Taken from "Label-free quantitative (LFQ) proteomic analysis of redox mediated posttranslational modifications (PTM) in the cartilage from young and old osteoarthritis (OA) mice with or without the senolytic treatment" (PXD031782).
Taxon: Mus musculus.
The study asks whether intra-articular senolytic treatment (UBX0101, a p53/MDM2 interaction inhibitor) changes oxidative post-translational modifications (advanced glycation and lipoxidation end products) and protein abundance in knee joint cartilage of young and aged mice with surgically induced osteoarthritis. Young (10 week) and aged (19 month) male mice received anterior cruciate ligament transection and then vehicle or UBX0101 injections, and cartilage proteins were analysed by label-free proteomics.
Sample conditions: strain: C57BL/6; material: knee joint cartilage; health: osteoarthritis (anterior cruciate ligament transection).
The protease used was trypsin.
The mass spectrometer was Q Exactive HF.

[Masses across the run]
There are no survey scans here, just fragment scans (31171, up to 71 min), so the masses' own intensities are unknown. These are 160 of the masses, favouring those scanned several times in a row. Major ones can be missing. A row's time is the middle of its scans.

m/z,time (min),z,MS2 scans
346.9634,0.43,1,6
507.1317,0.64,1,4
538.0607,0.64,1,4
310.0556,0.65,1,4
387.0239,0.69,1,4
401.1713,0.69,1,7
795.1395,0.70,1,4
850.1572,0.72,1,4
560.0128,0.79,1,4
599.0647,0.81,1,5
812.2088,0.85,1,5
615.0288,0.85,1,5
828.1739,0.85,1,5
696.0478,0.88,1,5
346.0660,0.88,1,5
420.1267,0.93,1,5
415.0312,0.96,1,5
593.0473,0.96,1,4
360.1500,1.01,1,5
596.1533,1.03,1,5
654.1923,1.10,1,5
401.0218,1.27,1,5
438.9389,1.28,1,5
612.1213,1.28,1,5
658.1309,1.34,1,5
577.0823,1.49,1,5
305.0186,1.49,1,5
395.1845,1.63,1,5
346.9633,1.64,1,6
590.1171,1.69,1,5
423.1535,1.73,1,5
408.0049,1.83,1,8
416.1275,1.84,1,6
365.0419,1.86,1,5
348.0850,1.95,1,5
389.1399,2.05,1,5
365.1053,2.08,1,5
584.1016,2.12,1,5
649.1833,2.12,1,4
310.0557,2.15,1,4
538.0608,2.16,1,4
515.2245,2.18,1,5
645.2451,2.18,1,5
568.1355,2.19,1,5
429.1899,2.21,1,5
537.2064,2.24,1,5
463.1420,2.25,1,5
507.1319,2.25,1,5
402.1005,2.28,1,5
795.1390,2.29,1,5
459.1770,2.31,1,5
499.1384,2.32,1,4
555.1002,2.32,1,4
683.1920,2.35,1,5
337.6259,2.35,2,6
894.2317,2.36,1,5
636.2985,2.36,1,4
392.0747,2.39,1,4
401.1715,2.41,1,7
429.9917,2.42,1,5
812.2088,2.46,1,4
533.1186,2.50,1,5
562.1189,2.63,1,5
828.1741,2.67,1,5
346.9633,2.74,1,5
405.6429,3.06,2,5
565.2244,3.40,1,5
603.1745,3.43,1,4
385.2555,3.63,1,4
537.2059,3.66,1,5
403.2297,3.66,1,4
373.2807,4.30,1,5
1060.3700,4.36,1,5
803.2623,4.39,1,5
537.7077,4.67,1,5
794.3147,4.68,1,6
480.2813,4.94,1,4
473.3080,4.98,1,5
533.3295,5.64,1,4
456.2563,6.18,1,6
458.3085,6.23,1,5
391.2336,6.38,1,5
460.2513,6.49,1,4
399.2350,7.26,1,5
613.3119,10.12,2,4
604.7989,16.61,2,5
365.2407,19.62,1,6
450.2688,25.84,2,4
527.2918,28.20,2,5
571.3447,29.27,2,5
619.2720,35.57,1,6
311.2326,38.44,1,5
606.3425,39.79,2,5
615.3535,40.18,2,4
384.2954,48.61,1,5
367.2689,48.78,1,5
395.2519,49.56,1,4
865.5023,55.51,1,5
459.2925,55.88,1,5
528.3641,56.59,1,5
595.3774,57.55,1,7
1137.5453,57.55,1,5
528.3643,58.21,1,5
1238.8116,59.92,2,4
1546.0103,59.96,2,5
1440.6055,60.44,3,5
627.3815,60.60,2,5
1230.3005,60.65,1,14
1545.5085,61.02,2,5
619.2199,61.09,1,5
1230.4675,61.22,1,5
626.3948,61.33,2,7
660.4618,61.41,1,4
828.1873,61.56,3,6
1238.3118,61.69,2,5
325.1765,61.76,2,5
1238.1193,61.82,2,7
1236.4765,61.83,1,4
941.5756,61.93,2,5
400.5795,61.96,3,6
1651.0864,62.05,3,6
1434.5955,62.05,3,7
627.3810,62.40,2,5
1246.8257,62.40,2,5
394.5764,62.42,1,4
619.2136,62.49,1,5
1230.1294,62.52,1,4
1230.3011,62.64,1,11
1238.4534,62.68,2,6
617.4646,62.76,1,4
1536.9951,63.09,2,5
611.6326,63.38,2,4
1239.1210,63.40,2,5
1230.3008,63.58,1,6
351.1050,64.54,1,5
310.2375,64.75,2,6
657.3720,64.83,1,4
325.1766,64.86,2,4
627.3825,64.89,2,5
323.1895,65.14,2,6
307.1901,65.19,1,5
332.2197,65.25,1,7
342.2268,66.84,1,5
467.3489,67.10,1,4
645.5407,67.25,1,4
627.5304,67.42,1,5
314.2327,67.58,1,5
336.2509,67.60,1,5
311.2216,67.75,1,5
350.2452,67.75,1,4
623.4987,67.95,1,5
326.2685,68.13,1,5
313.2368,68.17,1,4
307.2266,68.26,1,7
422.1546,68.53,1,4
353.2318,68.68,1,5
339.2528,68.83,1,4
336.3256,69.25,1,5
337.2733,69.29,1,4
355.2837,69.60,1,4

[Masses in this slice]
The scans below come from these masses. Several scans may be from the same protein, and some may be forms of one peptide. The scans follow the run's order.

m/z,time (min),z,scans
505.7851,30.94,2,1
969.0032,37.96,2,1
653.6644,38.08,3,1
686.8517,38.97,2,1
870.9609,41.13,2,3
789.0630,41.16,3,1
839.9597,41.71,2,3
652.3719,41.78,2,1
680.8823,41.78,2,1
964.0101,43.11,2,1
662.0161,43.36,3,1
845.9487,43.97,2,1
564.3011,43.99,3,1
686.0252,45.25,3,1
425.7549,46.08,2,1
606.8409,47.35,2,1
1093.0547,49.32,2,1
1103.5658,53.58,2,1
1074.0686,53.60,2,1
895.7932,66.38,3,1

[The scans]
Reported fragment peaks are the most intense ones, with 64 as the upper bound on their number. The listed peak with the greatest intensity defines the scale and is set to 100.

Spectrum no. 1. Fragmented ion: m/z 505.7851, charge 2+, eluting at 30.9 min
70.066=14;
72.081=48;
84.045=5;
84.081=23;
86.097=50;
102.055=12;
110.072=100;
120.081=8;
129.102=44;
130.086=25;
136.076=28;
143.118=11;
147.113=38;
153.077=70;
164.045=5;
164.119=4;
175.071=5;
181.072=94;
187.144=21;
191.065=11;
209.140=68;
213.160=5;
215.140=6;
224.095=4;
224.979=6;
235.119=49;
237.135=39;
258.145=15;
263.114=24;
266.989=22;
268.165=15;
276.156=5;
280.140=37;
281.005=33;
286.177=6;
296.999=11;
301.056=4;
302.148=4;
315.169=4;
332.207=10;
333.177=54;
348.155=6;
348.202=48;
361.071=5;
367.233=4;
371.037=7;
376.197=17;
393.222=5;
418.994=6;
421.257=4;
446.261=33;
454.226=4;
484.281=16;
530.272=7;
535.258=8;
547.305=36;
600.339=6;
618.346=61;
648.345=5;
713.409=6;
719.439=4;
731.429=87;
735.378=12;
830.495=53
Assigned peaks: 147.113 -> y1+ +K; 276.156 -> y2+ +E; 333.177 -> y3+ +G; 446.261 -> y4+ +L; 547.305 -> y5+ +T; 618.346 -> y6+ +A; 731.429 -> y7+ +L; 830.495 -> y8+ +V; 181.072 -> b1+ +[+43.0058]-H; 280.140 -> b2+ +V; 393.222 -> b3+ +L; 129.102 -> y1-H2O+; 130.086 -> y1-NH3+; 258.145 -> y2-H2O+; 315.169 -> y3-H2O+; 600.339 -> y6-H2O+; 153.077 -> a1+; 187.144 -> internal TL-CO; 213.160 -> internal VL; 215.140 -> internal TL; 268.165 -> internal LAT-H2O; 286.177 -> internal LAT; 72.081 -> immonium V; 84.045 -> immonium E-H2O; 84.081 -> immonium K-NH3; 86.097 -> immonium L/I; 102.055 -> immonium E; 110.072 -> immonium H
Call: [+43.0058]-HVLATLGEK
Estimated probability: 0.90
Protein: Myosin light chain 1/3, skeletal muscle isoform (Myl1, P05977) (or a close relative)

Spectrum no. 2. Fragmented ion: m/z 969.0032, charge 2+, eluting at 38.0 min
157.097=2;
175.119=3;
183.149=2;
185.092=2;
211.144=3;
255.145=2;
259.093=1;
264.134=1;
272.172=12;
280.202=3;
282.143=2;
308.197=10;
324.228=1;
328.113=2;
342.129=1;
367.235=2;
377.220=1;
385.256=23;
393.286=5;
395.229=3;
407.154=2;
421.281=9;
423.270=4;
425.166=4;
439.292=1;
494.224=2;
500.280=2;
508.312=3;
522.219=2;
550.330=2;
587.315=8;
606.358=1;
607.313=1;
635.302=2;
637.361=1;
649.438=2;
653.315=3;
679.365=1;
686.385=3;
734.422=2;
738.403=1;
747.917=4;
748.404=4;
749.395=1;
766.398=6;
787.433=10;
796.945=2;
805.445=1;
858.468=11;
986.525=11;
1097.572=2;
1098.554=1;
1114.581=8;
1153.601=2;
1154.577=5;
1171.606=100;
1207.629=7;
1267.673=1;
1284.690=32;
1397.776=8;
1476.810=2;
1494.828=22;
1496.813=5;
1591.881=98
Assigned peaks: 175.119 -> y1+ +R; 272.172 -> y2+ +P; 385.256 -> y3+ +I; 500.280 -> y4+ +D; 587.315 -> y5+ +S; 686.385 -> y6+ +V; 787.433 -> y7+ +T; 858.468 -> y8+ +A; 986.525 -> y9+ +Q; 1114.581 -> y10+ +Q; 1171.606 -> y11+ +G; 1284.690 -> y12+ +I; 1397.776 -> y13+ +L; 1494.828 -> y14+ +P; 747.917 -> y14++; 1591.881 -> y15+ +P; 259.093 -> b2+ +EE; 653.315 -> b6+; 766.398 -> b7+ +I; 255.145 -> y2-NH3+; 1153.601 -> y11-H2O+; 1154.577 -> y11-NH3+; 1267.673 -> y12-NH3+; 1476.810 -> y14-H2O+; 328.113 -> b3-H2O+; 425.166 -> b4-H2O+; 522.219 -> b5-H2O+; 635.302 -> b6-H2O+; 738.403 -> a7+; 157.097 -> internal SP-CO; 183.149 -> internal PL-CO; 185.092 -> internal SP; 211.144 -> internal PL; 264.134 -> internal SPP-H2O; 282.143 -> internal SPP; 308.197 -> internal PPL; 324.228 -> internal PLI; 395.229 -> internal SPPL; 421.281 -> internal PPLI; 606.358 -> internal PPLIGQ
Call: EESPPLIGQQATVSDIPR
Estimated probability: 0.99
Protein: Fibronectin (Fn1, P11276)

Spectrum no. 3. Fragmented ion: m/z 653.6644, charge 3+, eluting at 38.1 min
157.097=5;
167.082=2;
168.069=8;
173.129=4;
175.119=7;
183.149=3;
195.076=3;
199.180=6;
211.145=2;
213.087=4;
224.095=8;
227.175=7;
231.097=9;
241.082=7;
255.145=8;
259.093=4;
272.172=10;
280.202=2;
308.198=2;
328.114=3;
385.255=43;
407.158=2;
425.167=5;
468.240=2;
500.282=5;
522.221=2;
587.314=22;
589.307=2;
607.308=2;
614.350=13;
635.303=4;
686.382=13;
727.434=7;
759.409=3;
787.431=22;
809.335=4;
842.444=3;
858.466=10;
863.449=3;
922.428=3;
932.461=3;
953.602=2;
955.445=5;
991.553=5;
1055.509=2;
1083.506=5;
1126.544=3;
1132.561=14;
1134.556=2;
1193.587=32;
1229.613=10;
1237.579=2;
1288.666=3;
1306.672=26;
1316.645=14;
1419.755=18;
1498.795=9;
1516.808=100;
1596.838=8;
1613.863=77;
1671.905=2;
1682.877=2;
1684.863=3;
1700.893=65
Assigned peaks: nothing assigned
Call: none found

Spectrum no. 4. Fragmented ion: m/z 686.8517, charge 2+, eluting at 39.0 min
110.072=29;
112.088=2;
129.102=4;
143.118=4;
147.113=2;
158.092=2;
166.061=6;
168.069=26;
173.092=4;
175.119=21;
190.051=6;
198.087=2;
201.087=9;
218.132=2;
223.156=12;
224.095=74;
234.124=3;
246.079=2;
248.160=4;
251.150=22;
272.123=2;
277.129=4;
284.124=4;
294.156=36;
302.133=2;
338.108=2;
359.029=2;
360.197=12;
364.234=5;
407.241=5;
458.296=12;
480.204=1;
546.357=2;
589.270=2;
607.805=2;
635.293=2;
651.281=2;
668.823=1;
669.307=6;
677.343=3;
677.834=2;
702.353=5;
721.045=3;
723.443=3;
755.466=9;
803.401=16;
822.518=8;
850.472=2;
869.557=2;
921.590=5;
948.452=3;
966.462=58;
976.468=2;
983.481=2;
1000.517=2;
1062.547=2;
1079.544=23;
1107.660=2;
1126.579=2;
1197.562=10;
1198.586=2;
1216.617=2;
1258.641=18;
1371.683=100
Assigned peaks: 175.119 -> y1+ +R; 360.197 -> y3+ +NA; 589.270 -> y5+ +ND; 702.353 -> y6+ +L; 803.401 -> y7+ +T; 966.462 -> y8+ +Y; 1079.544 -> y9+ +L; 1216.617 -> y10+ +H; 294.156 -> b2+ +[+43.0058]-IH; 407.241 -> b3+ +L; 1198.586 -> b10+; 158.092 -> y1-NH3+; 948.452 -> y8-H2O+; 129.102 -> a1+; 110.072 -> immonium H; 112.088 -> immonium R-NH3
Call: [+43.0058]-IHLYTLNDNAR
Estimated probability: 0.85
Protein: Fibronectin (Fn1, P11276)

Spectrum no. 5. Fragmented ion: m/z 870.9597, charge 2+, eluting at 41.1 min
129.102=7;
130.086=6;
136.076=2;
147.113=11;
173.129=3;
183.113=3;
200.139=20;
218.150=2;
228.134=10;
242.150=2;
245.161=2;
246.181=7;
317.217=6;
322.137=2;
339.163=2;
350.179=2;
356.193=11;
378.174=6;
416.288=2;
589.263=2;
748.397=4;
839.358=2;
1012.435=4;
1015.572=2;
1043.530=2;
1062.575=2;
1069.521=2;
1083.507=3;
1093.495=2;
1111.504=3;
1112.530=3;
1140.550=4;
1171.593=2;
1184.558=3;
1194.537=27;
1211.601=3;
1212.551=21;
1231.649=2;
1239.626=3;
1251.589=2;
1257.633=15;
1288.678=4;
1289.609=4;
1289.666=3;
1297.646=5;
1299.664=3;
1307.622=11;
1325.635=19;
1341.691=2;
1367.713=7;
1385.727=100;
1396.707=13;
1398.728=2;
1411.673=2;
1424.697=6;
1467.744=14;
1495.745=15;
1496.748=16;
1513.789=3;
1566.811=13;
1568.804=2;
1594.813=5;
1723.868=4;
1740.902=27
Assigned peaks: 147.113 -> y1+ +K; 246.181 -> y2+ +V; 317.217 -> y3+ +A; 416.288 -> y4+ +V; 1231.649 -> y11+; 1288.678 -> y12+ +G; 1385.727 -> y13+ +P; 1513.789 -> y14+ +Q; 228.134 -> b2+ +NL; 356.193 -> b3+ +Q; 1012.435 -> b9+; 1111.504 -> b10+ +V; 1212.551 -> b11+ +T; 1325.635 -> b12+ +L; 1424.697 -> b13+ +V; 1495.745 -> b14+ +A; 1594.813 -> b15+ +V; 129.102 -> y1-H2O+; 130.086 -> y1-NH3+; 1367.713 -> y13-H2O+; 1496.748 -> y14-NH3+; 748.397 -> y14-H2O++; 339.163 -> b3-NH3+; 1093.495 -> b10-H2O+; 1194.537 -> b11-H2O+; 1307.622 -> b12-H2O+; 200.139 -> a2+; 1083.507 -> a10+; 1184.558 -> a11+; 1297.646 -> a12+; 1396.707 -> a13+; 1467.744 -> a14+; 1566.811 -> a15+; 242.150 -> internal LQ; 136.076 -> immonium Y
Call: NLQPGSEYTVTLVAVK with a sodium ion in place of a proton (+21.982 Da) (unlocalised)
Estimated probability: 0.90
Protein: Fibronectin (Fn1, P11276)

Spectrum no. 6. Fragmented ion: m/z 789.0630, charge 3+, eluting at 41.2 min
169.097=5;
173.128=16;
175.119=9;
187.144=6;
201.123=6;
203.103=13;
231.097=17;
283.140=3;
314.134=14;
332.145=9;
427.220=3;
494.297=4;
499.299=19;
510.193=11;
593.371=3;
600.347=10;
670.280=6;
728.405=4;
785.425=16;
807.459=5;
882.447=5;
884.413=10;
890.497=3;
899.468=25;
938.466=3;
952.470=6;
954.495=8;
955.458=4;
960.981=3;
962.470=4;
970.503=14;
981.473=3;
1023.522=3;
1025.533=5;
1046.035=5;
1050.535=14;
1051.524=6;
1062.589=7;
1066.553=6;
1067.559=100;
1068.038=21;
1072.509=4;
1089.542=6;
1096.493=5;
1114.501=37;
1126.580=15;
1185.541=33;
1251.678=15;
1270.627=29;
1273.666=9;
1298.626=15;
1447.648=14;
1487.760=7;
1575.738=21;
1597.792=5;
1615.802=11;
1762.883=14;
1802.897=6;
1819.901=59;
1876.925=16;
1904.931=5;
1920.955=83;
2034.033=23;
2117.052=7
Assigned peaks: 175.119 -> y1+ +R; 499.299 -> y4+ +PVQ; 600.347 -> y5+ +T; 728.405 -> y6+ +Q; 785.425 -> y7+ +G; 899.468 -> y8+ +N; 970.503 -> y9+ +A; 1067.559 -> y10+ +P; 1251.678 -> y12+ +AI; 1487.760 -> y14+ +VD[+21.9819]; 1615.802 -> y15+ +Q; 1762.883 -> y16+ +F; 1819.901 -> y17+ +G; 1920.955 -> y18+ +T; 960.981 -> y18++; 2034.033 -> y19+ +I; 1068.038 -> y20++ +T; 231.097 -> b2+ +TE; 332.145 -> b3+ +T; 1114.501 -> b10+; 1185.541 -> b11+ +A; 1298.626 -> b12+ +I; 882.447 -> y8-NH3+; 1050.535 -> y10-NH3+; 1597.792 -> y15-H2O+; 952.470 -> y18-NH3++; 314.134 -> b3-H2O+; 427.220 -> b4-H2O+; 1096.493 -> b10-H2O+; 203.103 -> a2+; 1270.627 -> a12+; 169.097 -> internal PA; 283.140 -> internal PAN
Call: TETITGFQVDAIPANGQTPVQR + a sodium ion in place of a proton (+21.982 Da) (site open)
Estimated probability: 0.90
Protein: Fibronectin (Fn1, P11276)

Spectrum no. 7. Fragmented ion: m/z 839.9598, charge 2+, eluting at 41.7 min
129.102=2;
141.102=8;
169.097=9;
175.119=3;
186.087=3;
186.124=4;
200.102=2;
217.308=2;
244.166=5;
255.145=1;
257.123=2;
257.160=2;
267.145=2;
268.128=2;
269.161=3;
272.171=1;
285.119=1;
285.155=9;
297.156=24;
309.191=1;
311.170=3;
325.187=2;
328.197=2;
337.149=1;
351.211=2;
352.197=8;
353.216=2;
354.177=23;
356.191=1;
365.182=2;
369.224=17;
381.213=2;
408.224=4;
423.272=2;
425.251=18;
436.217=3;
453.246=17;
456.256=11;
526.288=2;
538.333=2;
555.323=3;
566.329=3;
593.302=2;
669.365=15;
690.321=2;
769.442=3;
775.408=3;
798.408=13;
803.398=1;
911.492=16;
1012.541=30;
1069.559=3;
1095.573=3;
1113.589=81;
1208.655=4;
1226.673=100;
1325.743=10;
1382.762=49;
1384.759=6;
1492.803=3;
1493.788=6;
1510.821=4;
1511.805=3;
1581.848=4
Assigned peaks: 175.119 -> y1+ +R; 272.171 -> y2+ +P; 369.224 -> y3+ +P; 456.256 -> y4+ +S; 555.323 -> y5+ +V; 669.365 -> y6+ +N; 798.408 -> y7+ +E; 911.492 -> y8+ +L; 1012.541 -> y9+ +T; 1113.589 -> y10+ +T; 1226.673 -> y11+ +I; 1325.743 -> y12+ +V; 1382.762 -> y13+ +G; 1510.821 -> y14+ +Q; 1581.848 -> y15+ +A; 169.097 -> b2+ +PA; 297.156 -> b3+ +Q; 354.177 -> b4+ +G; 453.246 -> b5+ +V; 566.329 -> b6+ +I; 255.145 -> y2-NH3+; 351.211 -> y3-H2O+; 352.197 -> y3-NH3+; 1095.573 -> y10-H2O+; 1208.655 -> y11-H2O+; 1492.803 -> y14-H2O+; 1493.788 -> y14-NH3+; 337.149 -> b4-NH3+; 436.217 -> b5-NH3+; 141.102 -> a2+; 269.161 -> a3+; 425.251 -> a5+; 538.333 -> a6+; 186.087 -> internal QG; 200.102 -> internal AQ; 257.123 -> internal AQG; 285.155 -> internal QGV; 356.191 -> internal AQGV; 381.213 -> internal VSPP
Call: PAQGVITTLENVSPPR
Estimated probability: 0.99
Protein: Fibronectin (Fn1, P11276)

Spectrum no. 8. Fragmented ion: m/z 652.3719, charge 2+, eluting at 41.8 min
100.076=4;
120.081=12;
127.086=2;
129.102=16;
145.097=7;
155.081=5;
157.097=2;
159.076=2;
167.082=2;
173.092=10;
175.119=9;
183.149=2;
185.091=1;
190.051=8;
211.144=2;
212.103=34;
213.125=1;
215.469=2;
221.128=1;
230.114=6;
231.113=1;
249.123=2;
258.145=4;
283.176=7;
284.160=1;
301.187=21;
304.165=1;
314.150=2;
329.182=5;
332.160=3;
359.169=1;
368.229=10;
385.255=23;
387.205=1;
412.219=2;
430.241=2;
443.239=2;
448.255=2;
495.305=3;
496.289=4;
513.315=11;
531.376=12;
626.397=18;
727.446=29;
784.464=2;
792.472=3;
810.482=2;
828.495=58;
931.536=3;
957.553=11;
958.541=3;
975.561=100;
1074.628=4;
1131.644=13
Assigned peaks: 175.119 -> y1+ +R; 385.255 -> y3+ +PL; 513.315 -> y4+ +Q; 626.397 -> y5+ +L; 727.446 -> y6+ +T; 828.495 -> y7+ +T; 975.561 -> y8+ +F; 1074.628 -> y9+ +V; 1131.644 -> y10+ +G; 173.092 -> b2+ +AT; 230.114 -> b3+ +G; 329.182 -> b4+ +V; 368.229 -> y3-NH3+; 495.305 -> y4-H2O+; 496.289 -> y4-NH3+; 810.482 -> y7-H2O+; 957.553 -> y8-H2O+; 958.541 -> y8-NH3+; 155.081 -> b2-H2O+; 212.103 -> b3-H2O+; 145.097 -> a2+; 301.187 -> a4+; 129.102 -> internal GV-CO; 157.097 -> internal GV; 159.076 -> internal TG; 183.149 -> internal PL-CO; 211.144 -> internal PL; 221.128 -> internal FT-CO; 231.113 -> internal FT-H2O; 249.123 -> internal FT; 258.145 -> internal TGV; 304.165 -> internal GVF; 120.081 -> immonium F
Call: ATGVFTTLQPLR
Estimated probability: 0.99
Protein: Fibronectin (Fn1, P11276)

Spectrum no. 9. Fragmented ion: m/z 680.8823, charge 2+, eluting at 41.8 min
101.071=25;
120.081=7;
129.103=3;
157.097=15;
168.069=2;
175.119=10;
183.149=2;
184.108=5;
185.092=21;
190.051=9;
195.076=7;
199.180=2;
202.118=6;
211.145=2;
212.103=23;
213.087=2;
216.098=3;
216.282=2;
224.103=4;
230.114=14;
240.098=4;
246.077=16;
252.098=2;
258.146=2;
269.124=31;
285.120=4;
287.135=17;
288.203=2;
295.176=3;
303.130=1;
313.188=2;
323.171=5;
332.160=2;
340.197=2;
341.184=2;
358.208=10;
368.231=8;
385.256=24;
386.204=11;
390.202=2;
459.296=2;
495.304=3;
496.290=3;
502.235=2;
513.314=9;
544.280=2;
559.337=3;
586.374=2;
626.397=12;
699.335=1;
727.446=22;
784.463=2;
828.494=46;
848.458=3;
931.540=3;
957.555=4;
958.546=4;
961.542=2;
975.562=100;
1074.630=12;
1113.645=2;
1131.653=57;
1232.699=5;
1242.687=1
Against scan 8, the neutral mass is about 57.02 Da heavier. Recurring here: scan 8's y3+, y4+, y5+, y6+, y7+, y8+, y9+ and y10+. Moved by the same mass: that scan's b2+ to 230.114, b3+ to 287.135, b4+ to 386.204.
Assigned peaks: 175.119 -> y1+ +R; 288.203 -> y2+ +L; 385.256 -> y3+ +P; 513.314 -> y4+ +Q; 626.397 -> y5+ +L; 727.446 -> y6+ +T; 828.494 -> y7+ +T; 975.562 -> y8+ +F; 1074.630 -> y9+ +V; 1131.653 -> y10+ +G; 1232.699 -> y11+ +T; 230.114 -> b2+ +[+57.0215]-AT; 287.135 -> b3+ +G; 386.204 -> b4+ +V; 848.458 -> b8+; 368.231 -> y3-NH3+; 495.304 -> y4-H2O+; 496.290 -> y4-NH3+; 957.555 -> y8-H2O+; 1113.645 -> y10-H2O+; 212.103 -> b2-H2O+; 269.124 -> b3-H2O+; 101.071 -> a1+; 202.118 -> a2+; 358.208 -> a4+; 129.103 -> internal GV-CO; 157.097 -> internal GV; 183.149 -> internal PL-CO; 211.145 -> internal PL; 258.146 -> internal TGV; 120.081 -> immonium F
Call: [+57.0215]-ATGVFTTLQPLR
Estimated probability: 0.85
Protein: Fibronectin (Fn1, P11276)

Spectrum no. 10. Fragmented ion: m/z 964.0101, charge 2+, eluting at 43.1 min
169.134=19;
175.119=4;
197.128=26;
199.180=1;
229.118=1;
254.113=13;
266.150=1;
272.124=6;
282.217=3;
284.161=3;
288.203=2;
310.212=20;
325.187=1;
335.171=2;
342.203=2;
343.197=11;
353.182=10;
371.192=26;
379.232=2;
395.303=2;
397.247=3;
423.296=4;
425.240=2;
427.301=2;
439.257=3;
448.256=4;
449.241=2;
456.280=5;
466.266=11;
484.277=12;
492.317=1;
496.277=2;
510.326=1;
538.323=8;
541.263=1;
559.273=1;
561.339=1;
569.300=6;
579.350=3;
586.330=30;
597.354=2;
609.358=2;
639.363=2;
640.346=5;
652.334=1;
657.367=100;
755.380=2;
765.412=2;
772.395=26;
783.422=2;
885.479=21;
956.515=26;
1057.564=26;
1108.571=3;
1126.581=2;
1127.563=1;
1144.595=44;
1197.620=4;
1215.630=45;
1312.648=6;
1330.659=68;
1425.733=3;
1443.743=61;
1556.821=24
Assigned peaks: 175.119 -> y1+ +R; 288.203 -> y2+ +L; 586.330 -> y5+ +PSN; 657.367 -> y6+ +A; 772.395 -> y7+ +D; 885.479 -> y8+ +I; 956.515 -> y9+ +A; 1057.564 -> y10+ +T; 1144.595 -> y11+ +S; 1215.630 -> y12+ +A; 1330.659 -> y13+ +D; 1443.743 -> y14+ +I; 1556.821 -> y15+ +I; 272.124 -> b3+ +SSP; 371.192 -> b4+ +V; 484.277 -> b5+ +I; 597.354 -> b6+ +I; 783.422 -> b8+ +DA; 569.300 -> y5-NH3+; 639.363 -> y6-H2O+; 640.346 -> y6-NH3+; 1126.581 -> y11-H2O+; 1127.563 -> y11-NH3+; 1197.620 -> y12-H2O+; 1312.648 -> y13-H2O+; 1425.733 -> y14-H2O+; 254.113 -> b3-H2O+; 353.182 -> b4-H2O+; 466.266 -> b5-H2O+; 579.350 -> b6-H2O+; 765.412 -> b8-H2O+; 343.197 -> a4+; 456.280 -> a5+; 169.134 -> internal PV-CO; 197.128 -> internal PV; 229.118 -> internal ID; 266.150 -> internal SPV-H2O; 284.161 -> internal SPV; 310.212 -> internal PVI; 342.203 -> internal IID; 397.247 -> internal SPVI; 423.296 -> internal PVII; 538.323 -> internal PVIID; 609.358 -> internal PVIIDA
Call: SSPVIIDASTAIDAPSNLR
Estimated probability: 0.99
Protein: Fibronectin (Fn1, P11276)

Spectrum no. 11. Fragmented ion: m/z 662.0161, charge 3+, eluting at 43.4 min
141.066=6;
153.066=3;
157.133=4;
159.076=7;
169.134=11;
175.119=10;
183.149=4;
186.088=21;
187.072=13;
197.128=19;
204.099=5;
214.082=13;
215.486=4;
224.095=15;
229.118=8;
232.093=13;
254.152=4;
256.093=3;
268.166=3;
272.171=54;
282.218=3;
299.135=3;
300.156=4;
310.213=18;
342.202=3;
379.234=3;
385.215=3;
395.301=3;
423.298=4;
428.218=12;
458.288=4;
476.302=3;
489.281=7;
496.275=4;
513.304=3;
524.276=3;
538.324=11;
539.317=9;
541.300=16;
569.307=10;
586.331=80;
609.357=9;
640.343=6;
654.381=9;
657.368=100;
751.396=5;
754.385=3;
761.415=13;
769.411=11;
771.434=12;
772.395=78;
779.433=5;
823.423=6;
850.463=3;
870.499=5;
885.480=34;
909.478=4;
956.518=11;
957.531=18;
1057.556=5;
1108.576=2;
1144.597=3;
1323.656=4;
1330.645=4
Relative to scan 10, the neutral mass is about 57.02 Da heavier. Recurring here: that scan's y1+, y5+, y6+, y7+, y8+, y9+, y10+ and y11+. Moved by the same mass: scan 10's b4+ to 428.218, b5+ to 541.300, b6+ to 654.381.
Assigned peaks: 175.119 -> y1+ +R; 489.281 -> y4+ +SNL; 586.331 -> y5+ +P; 657.368 -> y6+ +A; 772.395 -> y7+ +D; 885.480 -> y8+ +I; 956.518 -> y9+ +A; 1057.556 -> y10+ +T; 1144.597 -> y11+ +S; 232.093 -> b2+ +[+57.0215]-SS; 428.218 -> b4+ +PV; 541.300 -> b5+ +I; 654.381 -> b6+ +I; 769.411 -> b7+ +D; 385.215 -> y3-NH3+; 569.307 -> y5-NH3+; 640.343 -> y6-NH3+; 754.385 -> y7-H2O+; 214.082 -> b2-H2O+; 751.396 -> b7-H2O+; 909.478 -> b9-H2O+; 204.099 -> a2+; 513.304 -> a5+; 141.066 -> internal AS-H2O; 159.076 -> internal AS; 169.134 -> internal PV-CO; 187.072 -> internal DA; 197.128 -> internal PV; 229.118 -> internal ID; 299.135 -> internal PSN; 300.156 -> internal IDA; 310.213 -> internal PVI; 342.202 -> internal IID; 423.298 -> internal PVII; 538.324 -> internal PVIID; 609.357 -> internal PVIIDA
Call: [+57.0215]-SSPVIIDASTAIDAPSNLR
Estimated probability: 0.70
Protein: Fibronectin (Fn1, P11276), if the peptide is right

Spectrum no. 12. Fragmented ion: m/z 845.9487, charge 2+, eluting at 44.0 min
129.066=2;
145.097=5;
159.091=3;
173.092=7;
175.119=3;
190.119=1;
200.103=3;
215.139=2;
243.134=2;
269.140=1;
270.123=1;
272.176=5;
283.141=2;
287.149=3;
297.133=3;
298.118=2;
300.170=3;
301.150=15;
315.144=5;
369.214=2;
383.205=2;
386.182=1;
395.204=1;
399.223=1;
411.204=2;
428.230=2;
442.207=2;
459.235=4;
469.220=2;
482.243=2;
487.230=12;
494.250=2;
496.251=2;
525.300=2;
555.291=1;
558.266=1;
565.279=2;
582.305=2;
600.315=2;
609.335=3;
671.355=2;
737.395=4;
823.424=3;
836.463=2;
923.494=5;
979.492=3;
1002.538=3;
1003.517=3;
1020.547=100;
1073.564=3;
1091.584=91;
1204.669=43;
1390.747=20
Assigned peaks: 175.119 -> y1+ +R; 395.204 -> y3+ +GY; 496.251 -> y4+ +T; 609.335 -> y5+ +L; 737.395 -> y6+ +Q; 836.463 -> y7+ +V; 923.494 -> y8+ +S; 1020.547 -> y9+ +P; 1091.584 -> y10+ +A; 1204.669 -> y11+ +I; 1390.747 -> y12+ +W; 173.092 -> b2+ +TA; 301.150 -> b3+ +Q; 487.230 -> b4+ +W; 600.315 -> b5+ +I; 671.355 -> b6+ +A; 1002.538 -> y9-H2O+; 1003.517 -> y9-NH3+; 1073.564 -> y10-H2O+; 283.141 -> b3-H2O+; 469.220 -> b4-H2O+; 582.305 -> b5-H2O+; 145.097 -> a2+; 459.235 -> a4+; 200.103 -> internal AQ; 215.139 -> internal LT; 272.176 -> internal WI-CO; 287.149 -> internal QW-CO; 300.170 -> internal WI; 315.144 -> internal QW; 369.214 -> internal IAPS; 386.182 -> internal AQW; 428.230 -> internal QWI; 525.300 -> internal PSVQL; 159.091 -> immonium W
Call: TAQWIAPSVQLTGYR
Estimated probability: 0.99
Protein: Fibronectin (Fn1, P11276)

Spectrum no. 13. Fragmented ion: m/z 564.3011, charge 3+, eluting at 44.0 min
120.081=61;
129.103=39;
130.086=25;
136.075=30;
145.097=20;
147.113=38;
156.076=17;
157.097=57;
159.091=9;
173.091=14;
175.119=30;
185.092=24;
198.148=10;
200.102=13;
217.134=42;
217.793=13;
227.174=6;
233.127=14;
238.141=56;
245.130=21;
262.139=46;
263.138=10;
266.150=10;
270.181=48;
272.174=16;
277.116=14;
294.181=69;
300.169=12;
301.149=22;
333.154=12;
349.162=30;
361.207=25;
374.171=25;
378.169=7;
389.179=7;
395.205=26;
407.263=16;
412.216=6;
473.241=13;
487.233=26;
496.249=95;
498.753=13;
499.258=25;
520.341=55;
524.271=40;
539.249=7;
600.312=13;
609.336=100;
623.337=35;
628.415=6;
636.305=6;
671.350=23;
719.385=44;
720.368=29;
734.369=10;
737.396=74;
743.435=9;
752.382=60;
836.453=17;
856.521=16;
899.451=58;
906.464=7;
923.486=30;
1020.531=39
Same neutral mass as scan 12, in a different charge state and at about the same time. Shared peaks include scan 12's y1+, y3+, y4+, y5+, y6+, y7+, y8+ and y9+.
Assigned peaks: 175.119 -> y1+ +R; 395.205 -> y3+ +GY; 496.249 -> y4+ +T; 609.336 -> y5+ +L; 737.396 -> y6+ +Q; 836.453 -> y7+ +V; 923.486 -> y8+ +S; 1020.531 -> y9+ +P; 173.091 -> b2+ +TA; 301.149 -> b3+ +Q; 487.233 -> b4+ +W; 600.312 -> b5+ +I; 671.350 -> b6+ +A; 719.385 -> y6-H2O+; 720.368 -> y6-NH3+; 906.464 -> y8-NH3+; 145.097 -> a2+; 412.216 -> internal PSVQ; 136.075 -> immonium Y; 159.091 -> immonium W
Call: TAQWIAPSVQLTGYR
Estimated probability: 0.99
Protein: Fibronectin (Fn1, P11276)

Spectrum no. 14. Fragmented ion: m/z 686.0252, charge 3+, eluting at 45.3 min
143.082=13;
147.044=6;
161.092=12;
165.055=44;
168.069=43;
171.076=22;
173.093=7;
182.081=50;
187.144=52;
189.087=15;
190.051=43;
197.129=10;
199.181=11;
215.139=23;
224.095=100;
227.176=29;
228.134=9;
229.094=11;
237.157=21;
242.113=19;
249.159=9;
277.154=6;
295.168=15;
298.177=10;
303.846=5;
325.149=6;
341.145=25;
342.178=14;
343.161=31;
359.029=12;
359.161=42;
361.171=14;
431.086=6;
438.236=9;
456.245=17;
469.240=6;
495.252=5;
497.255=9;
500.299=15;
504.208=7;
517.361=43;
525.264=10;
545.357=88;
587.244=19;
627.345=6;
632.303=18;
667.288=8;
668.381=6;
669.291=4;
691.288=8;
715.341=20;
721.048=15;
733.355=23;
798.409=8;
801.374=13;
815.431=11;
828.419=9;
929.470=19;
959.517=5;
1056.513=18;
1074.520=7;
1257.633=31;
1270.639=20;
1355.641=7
Assigned peaks: 182.081 -> y1+ +Y; 295.168 -> y2+ +L; 189.087 -> b2+ +ST; 361.171 -> b4+ +AT; 815.431 -> b8+; 277.154 -> y2-H2O+; 171.076 -> b2-H2O+; 242.113 -> b3-H2O+; 343.161 -> b4-H2O+; 456.245 -> b5-H2O+; 798.409 -> b8-NH3+; 715.341 -> b14-NH3++; 929.470 -> b18-NH3++; 161.092 -> a2+; 341.145 -> internal PGAD; 342.178 -> internal INN; 504.208 -> internal PGADY
Call: STATINNIKPGADYTITLY
Estimated probability: 0.90
Protein: Fibronectin (Fn1, P11276)

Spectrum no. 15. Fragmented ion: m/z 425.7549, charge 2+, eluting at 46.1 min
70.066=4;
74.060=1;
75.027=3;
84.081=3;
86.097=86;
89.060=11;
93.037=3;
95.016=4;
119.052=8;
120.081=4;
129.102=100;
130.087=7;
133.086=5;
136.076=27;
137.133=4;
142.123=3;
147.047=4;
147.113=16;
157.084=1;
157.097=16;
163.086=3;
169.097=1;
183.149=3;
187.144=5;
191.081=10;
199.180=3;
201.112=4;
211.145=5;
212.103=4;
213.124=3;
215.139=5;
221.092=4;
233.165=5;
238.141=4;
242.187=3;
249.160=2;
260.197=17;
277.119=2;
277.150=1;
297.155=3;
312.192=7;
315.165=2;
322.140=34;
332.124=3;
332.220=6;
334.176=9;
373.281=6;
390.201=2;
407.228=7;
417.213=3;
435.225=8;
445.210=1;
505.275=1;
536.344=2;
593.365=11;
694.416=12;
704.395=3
Assigned peaks: 147.113 -> y1+ +K; 260.197 -> y2+ +I; 373.281 -> y3+ +I; 536.344 -> y4+ +Y; 593.365 -> y5+ +G; 694.416 -> y6+ +T; 157.097 -> b1+ +[+43.0058]-I; 315.165 -> b3+ +TG; 704.395 -> b6+ +YII; 130.087 -> y1-NH3+; 242.187 -> y2-H2O+; 297.155 -> b3-H2O+; 129.102 -> a1+; 221.092 -> internal GY; 322.140 -> internal TGY; 334.176 -> internal GYI; 435.225 -> internal TGYI; 74.060 -> immonium T; 84.081 -> immonium K-NH3; 86.097 -> immonium L/I; 136.076 -> immonium Y
Call: [+43.0058]-ITGYIIK
Estimated probability: 0.90
Protein: Fibronectin (Fn1, P11276)

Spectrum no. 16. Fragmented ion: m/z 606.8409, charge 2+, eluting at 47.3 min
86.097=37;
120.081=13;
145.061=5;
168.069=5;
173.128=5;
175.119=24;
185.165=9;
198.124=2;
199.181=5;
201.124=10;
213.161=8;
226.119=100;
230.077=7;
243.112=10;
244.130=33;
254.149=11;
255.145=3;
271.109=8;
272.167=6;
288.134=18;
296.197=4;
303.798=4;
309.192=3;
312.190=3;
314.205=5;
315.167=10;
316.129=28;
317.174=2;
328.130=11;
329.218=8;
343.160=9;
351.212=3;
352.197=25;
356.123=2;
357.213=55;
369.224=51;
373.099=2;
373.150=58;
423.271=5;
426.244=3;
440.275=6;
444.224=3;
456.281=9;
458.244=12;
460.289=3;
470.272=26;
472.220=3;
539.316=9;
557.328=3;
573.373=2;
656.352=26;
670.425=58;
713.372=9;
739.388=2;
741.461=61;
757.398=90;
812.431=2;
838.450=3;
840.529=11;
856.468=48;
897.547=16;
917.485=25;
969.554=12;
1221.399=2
Assigned peaks: 175.119 -> y1+ +R; 369.224 -> y3+ +PP; 470.272 -> y4+ +T; 656.352 -> y5+ +W; 757.398 -> y6+ +T; 856.468 -> y7+ +V; 969.554 -> y8+ +L; 145.061 -> b1+ +[+43.0058]-T; 244.130 -> b2+ +V; 357.213 -> b3+ +L; 456.281 -> b4+ +V; 557.328 -> b5+ +T; 255.145 -> y2-NH3+; 351.212 -> y3-H2O+; 352.197 -> y3-NH3+; 739.388 -> y6-H2O+; 838.450 -> y7-H2O+; 226.119 -> b2-H2O+; 539.316 -> b5-H2O+; 329.218 -> a3+; 173.128 -> internal VT-CO; 185.165 -> internal VL-CO; 201.124 -> internal VT; 213.161 -> internal VL; 288.134 -> internal TW; 296.197 -> internal LVT-H2O; 314.205 -> internal LVT; 86.097 -> immonium L/I
Call: [+43.0058]-TVLVTWTPPR
Estimated probability: 0.90
Protein: Fibronectin (Fn1, P11276)

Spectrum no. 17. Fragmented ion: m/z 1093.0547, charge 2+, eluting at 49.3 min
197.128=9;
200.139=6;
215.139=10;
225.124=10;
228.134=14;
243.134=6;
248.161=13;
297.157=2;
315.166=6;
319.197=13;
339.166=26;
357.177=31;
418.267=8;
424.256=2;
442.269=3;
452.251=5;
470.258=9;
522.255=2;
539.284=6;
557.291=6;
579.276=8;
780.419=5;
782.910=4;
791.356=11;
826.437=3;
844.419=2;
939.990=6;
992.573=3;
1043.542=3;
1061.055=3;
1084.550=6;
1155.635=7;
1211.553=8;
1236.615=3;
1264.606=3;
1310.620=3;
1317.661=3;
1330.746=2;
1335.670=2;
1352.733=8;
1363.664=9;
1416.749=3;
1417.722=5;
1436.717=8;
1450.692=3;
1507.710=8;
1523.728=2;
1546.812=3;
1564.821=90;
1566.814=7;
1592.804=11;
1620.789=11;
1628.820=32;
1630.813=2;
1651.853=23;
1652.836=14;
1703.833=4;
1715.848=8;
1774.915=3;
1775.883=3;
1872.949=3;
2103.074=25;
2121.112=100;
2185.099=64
Assigned peaks: 248.161 -> y2+ +TK; 319.197 -> y3+ +A; 418.267 -> y4+ +V; 1628.820 -> y16+; 1715.848 -> y17+ +S; 243.134 -> b2+ +EI; 357.177 -> b3+ +N; 470.258 -> b4+ +L; 557.291 -> b5+ +S; 791.356 -> b7+ +PD[+21.9819]; 1264.606 -> b12+; 1363.664 -> b13+ +V; 1450.692 -> b14+ +S; 1507.710 -> b15+ +G; 1620.789 -> b16+ +L; 1564.821 -> y16-CH4SO+; 1651.853 -> y17-CH4SO+; 225.124 -> b2-H2O+; 339.166 -> b3-H2O+; 452.251 -> b4-H2O+; 539.284 -> b5-H2O+; 1703.833 -> b17-CH4SO+; 215.139 -> a2+; 442.269 -> a4+; 1236.615 -> a12+; 1335.670 -> a13+; 1592.804 -> a16+; 1061.055 -> precursor-CH4SO++; 1084.550 -> precursor-NH3++; 2185.099 -> precursor+; 297.157 -> internal NLS-H2O; 315.166 -> internal NLS
Call: EINLSPDSSSVIVSGLM[+15.9949]VATK with a sodium ion in place of a proton (+21.982 Da) (unlocalised)
Estimated probability: 0.90
Protein: Fibronectin (Fn1, P11276)

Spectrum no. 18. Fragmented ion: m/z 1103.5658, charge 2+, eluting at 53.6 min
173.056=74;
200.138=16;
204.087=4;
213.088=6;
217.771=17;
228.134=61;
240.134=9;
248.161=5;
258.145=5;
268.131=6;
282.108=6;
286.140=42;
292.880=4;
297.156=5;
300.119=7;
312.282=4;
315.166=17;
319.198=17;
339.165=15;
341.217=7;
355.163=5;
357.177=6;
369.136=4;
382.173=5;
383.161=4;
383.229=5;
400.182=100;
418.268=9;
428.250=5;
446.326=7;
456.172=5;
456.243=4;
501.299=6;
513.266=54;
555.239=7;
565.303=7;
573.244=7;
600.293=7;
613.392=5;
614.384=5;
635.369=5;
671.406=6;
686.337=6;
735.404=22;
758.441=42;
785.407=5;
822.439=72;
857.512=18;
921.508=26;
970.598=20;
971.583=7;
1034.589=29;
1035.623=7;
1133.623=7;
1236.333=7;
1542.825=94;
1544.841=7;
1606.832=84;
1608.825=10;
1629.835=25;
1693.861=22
Relative to scan 17, this peptide measures about 21.02 Da heavier. The peaks in common include scan 17's y2+, y3+ and y4+.
Assigned peaks: 248.161 -> y2+ +TK; 319.198 -> y3+ +A; 418.268 -> y4+ +V; 565.303 -> y5+ +M[+15.9949]; 735.404 -> y7+ +GL; 822.439 -> y8+ +S; 921.508 -> y9+ +V; 1034.589 -> y10+ +I; 1606.832 -> y16+; 1693.861 -> y17+ +S; 173.056 -> b1+ +[+43.0058]-E; 286.140 -> b2+ +I; 400.182 -> b3+ +N; 513.266 -> b4+ +L; 600.293 -> b5+ +S; 501.299 -> y5-CH4SO+; 614.384 -> y6-CH4SO+; 671.406 -> y7-CH4SO+; 758.441 -> y8-CH4SO+; 857.512 -> y9-CH4SO+; 970.598 -> y10-CH4SO+; 268.131 -> b2-H2O+; 382.173 -> b3-H2O+; 383.161 -> b3-NH3+; 258.145 -> a2+; 200.138 -> internal IN-CO; 213.088 -> internal PD; 228.134 -> internal IN; 282.108 -> internal SPD-H2O; 297.156 -> internal NLS-H2O; 300.119 -> internal SPD; 315.166 -> internal NLS; 341.217 -> internal INL; 428.250 -> internal INLS
Call: [+43.0058]-EINLSPDSSSVIVSGLM[+15.9949]VATK
Estimated probability: 0.90
Protein: Fibronectin (Fn1, P11276)

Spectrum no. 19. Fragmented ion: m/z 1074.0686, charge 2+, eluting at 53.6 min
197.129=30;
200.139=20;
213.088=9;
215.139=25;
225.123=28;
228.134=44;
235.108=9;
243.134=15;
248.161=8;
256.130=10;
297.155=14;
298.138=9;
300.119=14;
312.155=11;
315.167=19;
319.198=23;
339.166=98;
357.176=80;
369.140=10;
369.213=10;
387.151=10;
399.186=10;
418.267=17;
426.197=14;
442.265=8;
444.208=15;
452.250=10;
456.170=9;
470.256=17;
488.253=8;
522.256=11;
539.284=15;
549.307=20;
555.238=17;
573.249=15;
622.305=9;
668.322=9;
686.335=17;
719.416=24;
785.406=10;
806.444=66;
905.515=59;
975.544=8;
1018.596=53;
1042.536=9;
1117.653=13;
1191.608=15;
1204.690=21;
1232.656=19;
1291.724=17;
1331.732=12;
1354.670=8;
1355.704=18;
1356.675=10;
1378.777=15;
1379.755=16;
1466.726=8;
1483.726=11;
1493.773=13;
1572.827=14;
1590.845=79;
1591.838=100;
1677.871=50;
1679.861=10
Against scan 17, this peptide measures about 37.97 Da lighter. Shared peaks include scan 17's b2+, b3+, b4+, y2+, y3+ and y4+. Shifted by that mass: that scan's y16+ to 1590.845, y17+ to 1677.871.
Assigned peaks: 248.161 -> y2+ +TK; 319.198 -> y3+ +A; 418.267 -> y4+ +V; 549.307 -> y5+ +M; 719.416 -> y7+ +GL; 806.444 -> y8+ +S; 905.515 -> y9+ +V; 1018.596 -> y10+ +I; 1117.653 -> y11+ +V; 1204.690 -> y12+ +S; 1291.724 -> y13+ +S; 1378.777 -> y14+ +S; 1493.773 -> y15+ +D; 1590.845 -> y16+ +P; 1677.871 -> y17+ +S; 243.134 -> b2+ +EI; 357.176 -> b3+ +N; 470.256 -> b4+ +L; 1572.827 -> y16-H2O+; 225.123 -> b2-H2O+; 339.166 -> b3-H2O+; 452.250 -> b4-H2O+; 539.284 -> b5-H2O+; 215.139 -> a2+; 442.265 -> a4+; 200.139 -> internal IN-CO; 213.088 -> internal PD; 228.134 -> internal IN; 297.155 -> internal NLS-H2O; 300.119 -> internal SPD; 315.167 -> internal NLS; 387.151 -> internal SPDS; 573.249 -> internal PDSSSV; 1591.838 -> y16+ iso1
Call: EINLSPDSSSVIVSGLMVATK
Estimated probability: 0.99
Protein: Fibronectin (Fn1, P11276)

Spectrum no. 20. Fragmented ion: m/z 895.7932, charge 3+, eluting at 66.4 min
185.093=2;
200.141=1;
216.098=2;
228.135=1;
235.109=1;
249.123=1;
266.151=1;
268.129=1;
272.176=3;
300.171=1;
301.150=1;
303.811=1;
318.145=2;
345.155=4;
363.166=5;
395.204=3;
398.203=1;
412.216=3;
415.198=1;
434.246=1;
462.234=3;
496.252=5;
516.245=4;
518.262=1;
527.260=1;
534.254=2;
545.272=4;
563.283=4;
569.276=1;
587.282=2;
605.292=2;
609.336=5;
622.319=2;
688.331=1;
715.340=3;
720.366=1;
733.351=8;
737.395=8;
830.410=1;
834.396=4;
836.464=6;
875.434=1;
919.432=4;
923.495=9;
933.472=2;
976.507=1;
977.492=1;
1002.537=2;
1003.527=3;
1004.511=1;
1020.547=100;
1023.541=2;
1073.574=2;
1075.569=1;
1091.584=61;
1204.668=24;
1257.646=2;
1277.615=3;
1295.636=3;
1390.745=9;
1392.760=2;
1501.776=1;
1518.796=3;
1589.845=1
Against scan 12, the neutral mass is about 994.47 Da heavier. Shared peaks include scan 12's y5+, y6+, y7+, y8+, y9+, y10+, y11+ and y12+. Moved by the same mass: scan 12's b3+ to 1295.636 (b12+ here).
Assigned peaks: 395.204 -> y3+ +GYR; 496.252 -> y4+ +T; 609.336 -> y5+ +L; 737.395 -> y6+ +Q; 836.464 -> y7+ +V; 923.495 -> y8+ +S; 1020.547 -> y9+ +P; 1091.584 -> y10+ +A; 1204.668 -> y11+ +I; 1390.745 -> y12+ +W; 1518.796 -> y13+ +Q; 1589.845 -> y14+ +A; 235.109 -> b2+ +FS; 363.166 -> b3+ +Q; 462.234 -> b4+ +V; 563.283 -> b5+ +T; 1295.636 -> b12+; 720.366 -> y6-NH3+; 1002.537 -> y9-H2O+; 1003.527 -> y9-NH3+; 1073.574 -> y10-H2O+; 1501.776 -> y13-NH3+; 1004.511 -> y18-H2O++; 345.155 -> b3-H2O+; 545.272 -> b5-H2O+; 830.410 -> b8-H2O+; 1277.615 -> b12-H2O+; 185.093 -> internal PS; 200.141 -> internal QV-CO; 216.098 -> internal SQ; 228.135 -> internal QV; 249.123 -> internal FT; 272.176 -> internal WI-CO; 300.171 -> internal WI; 301.150 -> internal TAQ; 412.216 -> internal PSVQ; 534.254 -> internal PTSFT; 605.292 -> internal PTSFTA
Call: FSQVTPTSFTAQWIAPSVQLTGYR
Estimated probability: 0.99
Protein: Fibronectin (Fn1, P11276)

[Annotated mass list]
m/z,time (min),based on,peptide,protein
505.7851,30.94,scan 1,[+43.0058]-HVLATLGEK,Myl1 (or a close relative)
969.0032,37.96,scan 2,EESPPLIGQQATVSDIPR,Fn1
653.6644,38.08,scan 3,unknown,-
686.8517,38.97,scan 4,[+43.0058]-IHLYTLNDNAR,Fn1
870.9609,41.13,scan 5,NLQPGSEYTVTLVAVK with a sodium ion in place of a proton (+21.982 Da) (unlocalised),Fn1
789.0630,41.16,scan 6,"TETITGFQVDAIPANGQTPVQR and a sodium ion in place of a proton (+21.982 Da), position not fixed by the fragments",Fn1
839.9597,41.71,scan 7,PAQGVITTLENVSPPR,Fn1
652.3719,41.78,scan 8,ATGVFTTLQPLR,Fn1
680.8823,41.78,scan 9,[+57.0215]-ATGVFTTLQPLR,Fn1
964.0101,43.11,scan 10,SSPVIIDASTAIDAPSNLR,Fn1
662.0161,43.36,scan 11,[+57.0215]-SSPVIIDASTAIDAPSNLR (uncertain),"Fn1, if the peptide is right"
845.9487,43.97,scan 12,TAQWIAPSVQLTGYR,Fn1
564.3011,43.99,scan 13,TAQWIAPSVQLTGYR,Fn1
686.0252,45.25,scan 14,STATINNIKPGADYTITLY,Fn1
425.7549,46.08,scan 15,[+43.0058]-ITGYIIK,Fn1
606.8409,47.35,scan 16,[+43.0058]-TVLVTWTPPR,Fn1
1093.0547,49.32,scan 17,"EINLSPDSSSVIVSGLM[+15.9949]VATK, carrying a sodium ion in place of a proton (+21.982 Da) at an undetermined site",Fn1
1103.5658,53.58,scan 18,[+43.0058]-EINLSPDSSSVIVSGLM[+15.9949]VATK,Fn1
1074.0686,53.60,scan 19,EINLSPDSSSVIVSGLMVATK,Fn1
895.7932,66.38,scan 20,FSQVTPTSFTAQWIAPSVQLTGYR,Fn1

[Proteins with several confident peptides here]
- Scans 2, 4, 5, 6, 7, 8, 9, 10, 12, 13, 14, 15, 16, 17, 18, 19 and 20: 13 peptides of Fibronectin (Fn1, P11276). These scans cover residues 1011-1020, 1054-1069, 1077-1088, 1525-1542, 1591-1609, 1820-1843, 1857-1877, 1893-1908, 1928-1949, 1971-2000 and 2020-2026 of its 2477 residues. Scan 11 may belong here too.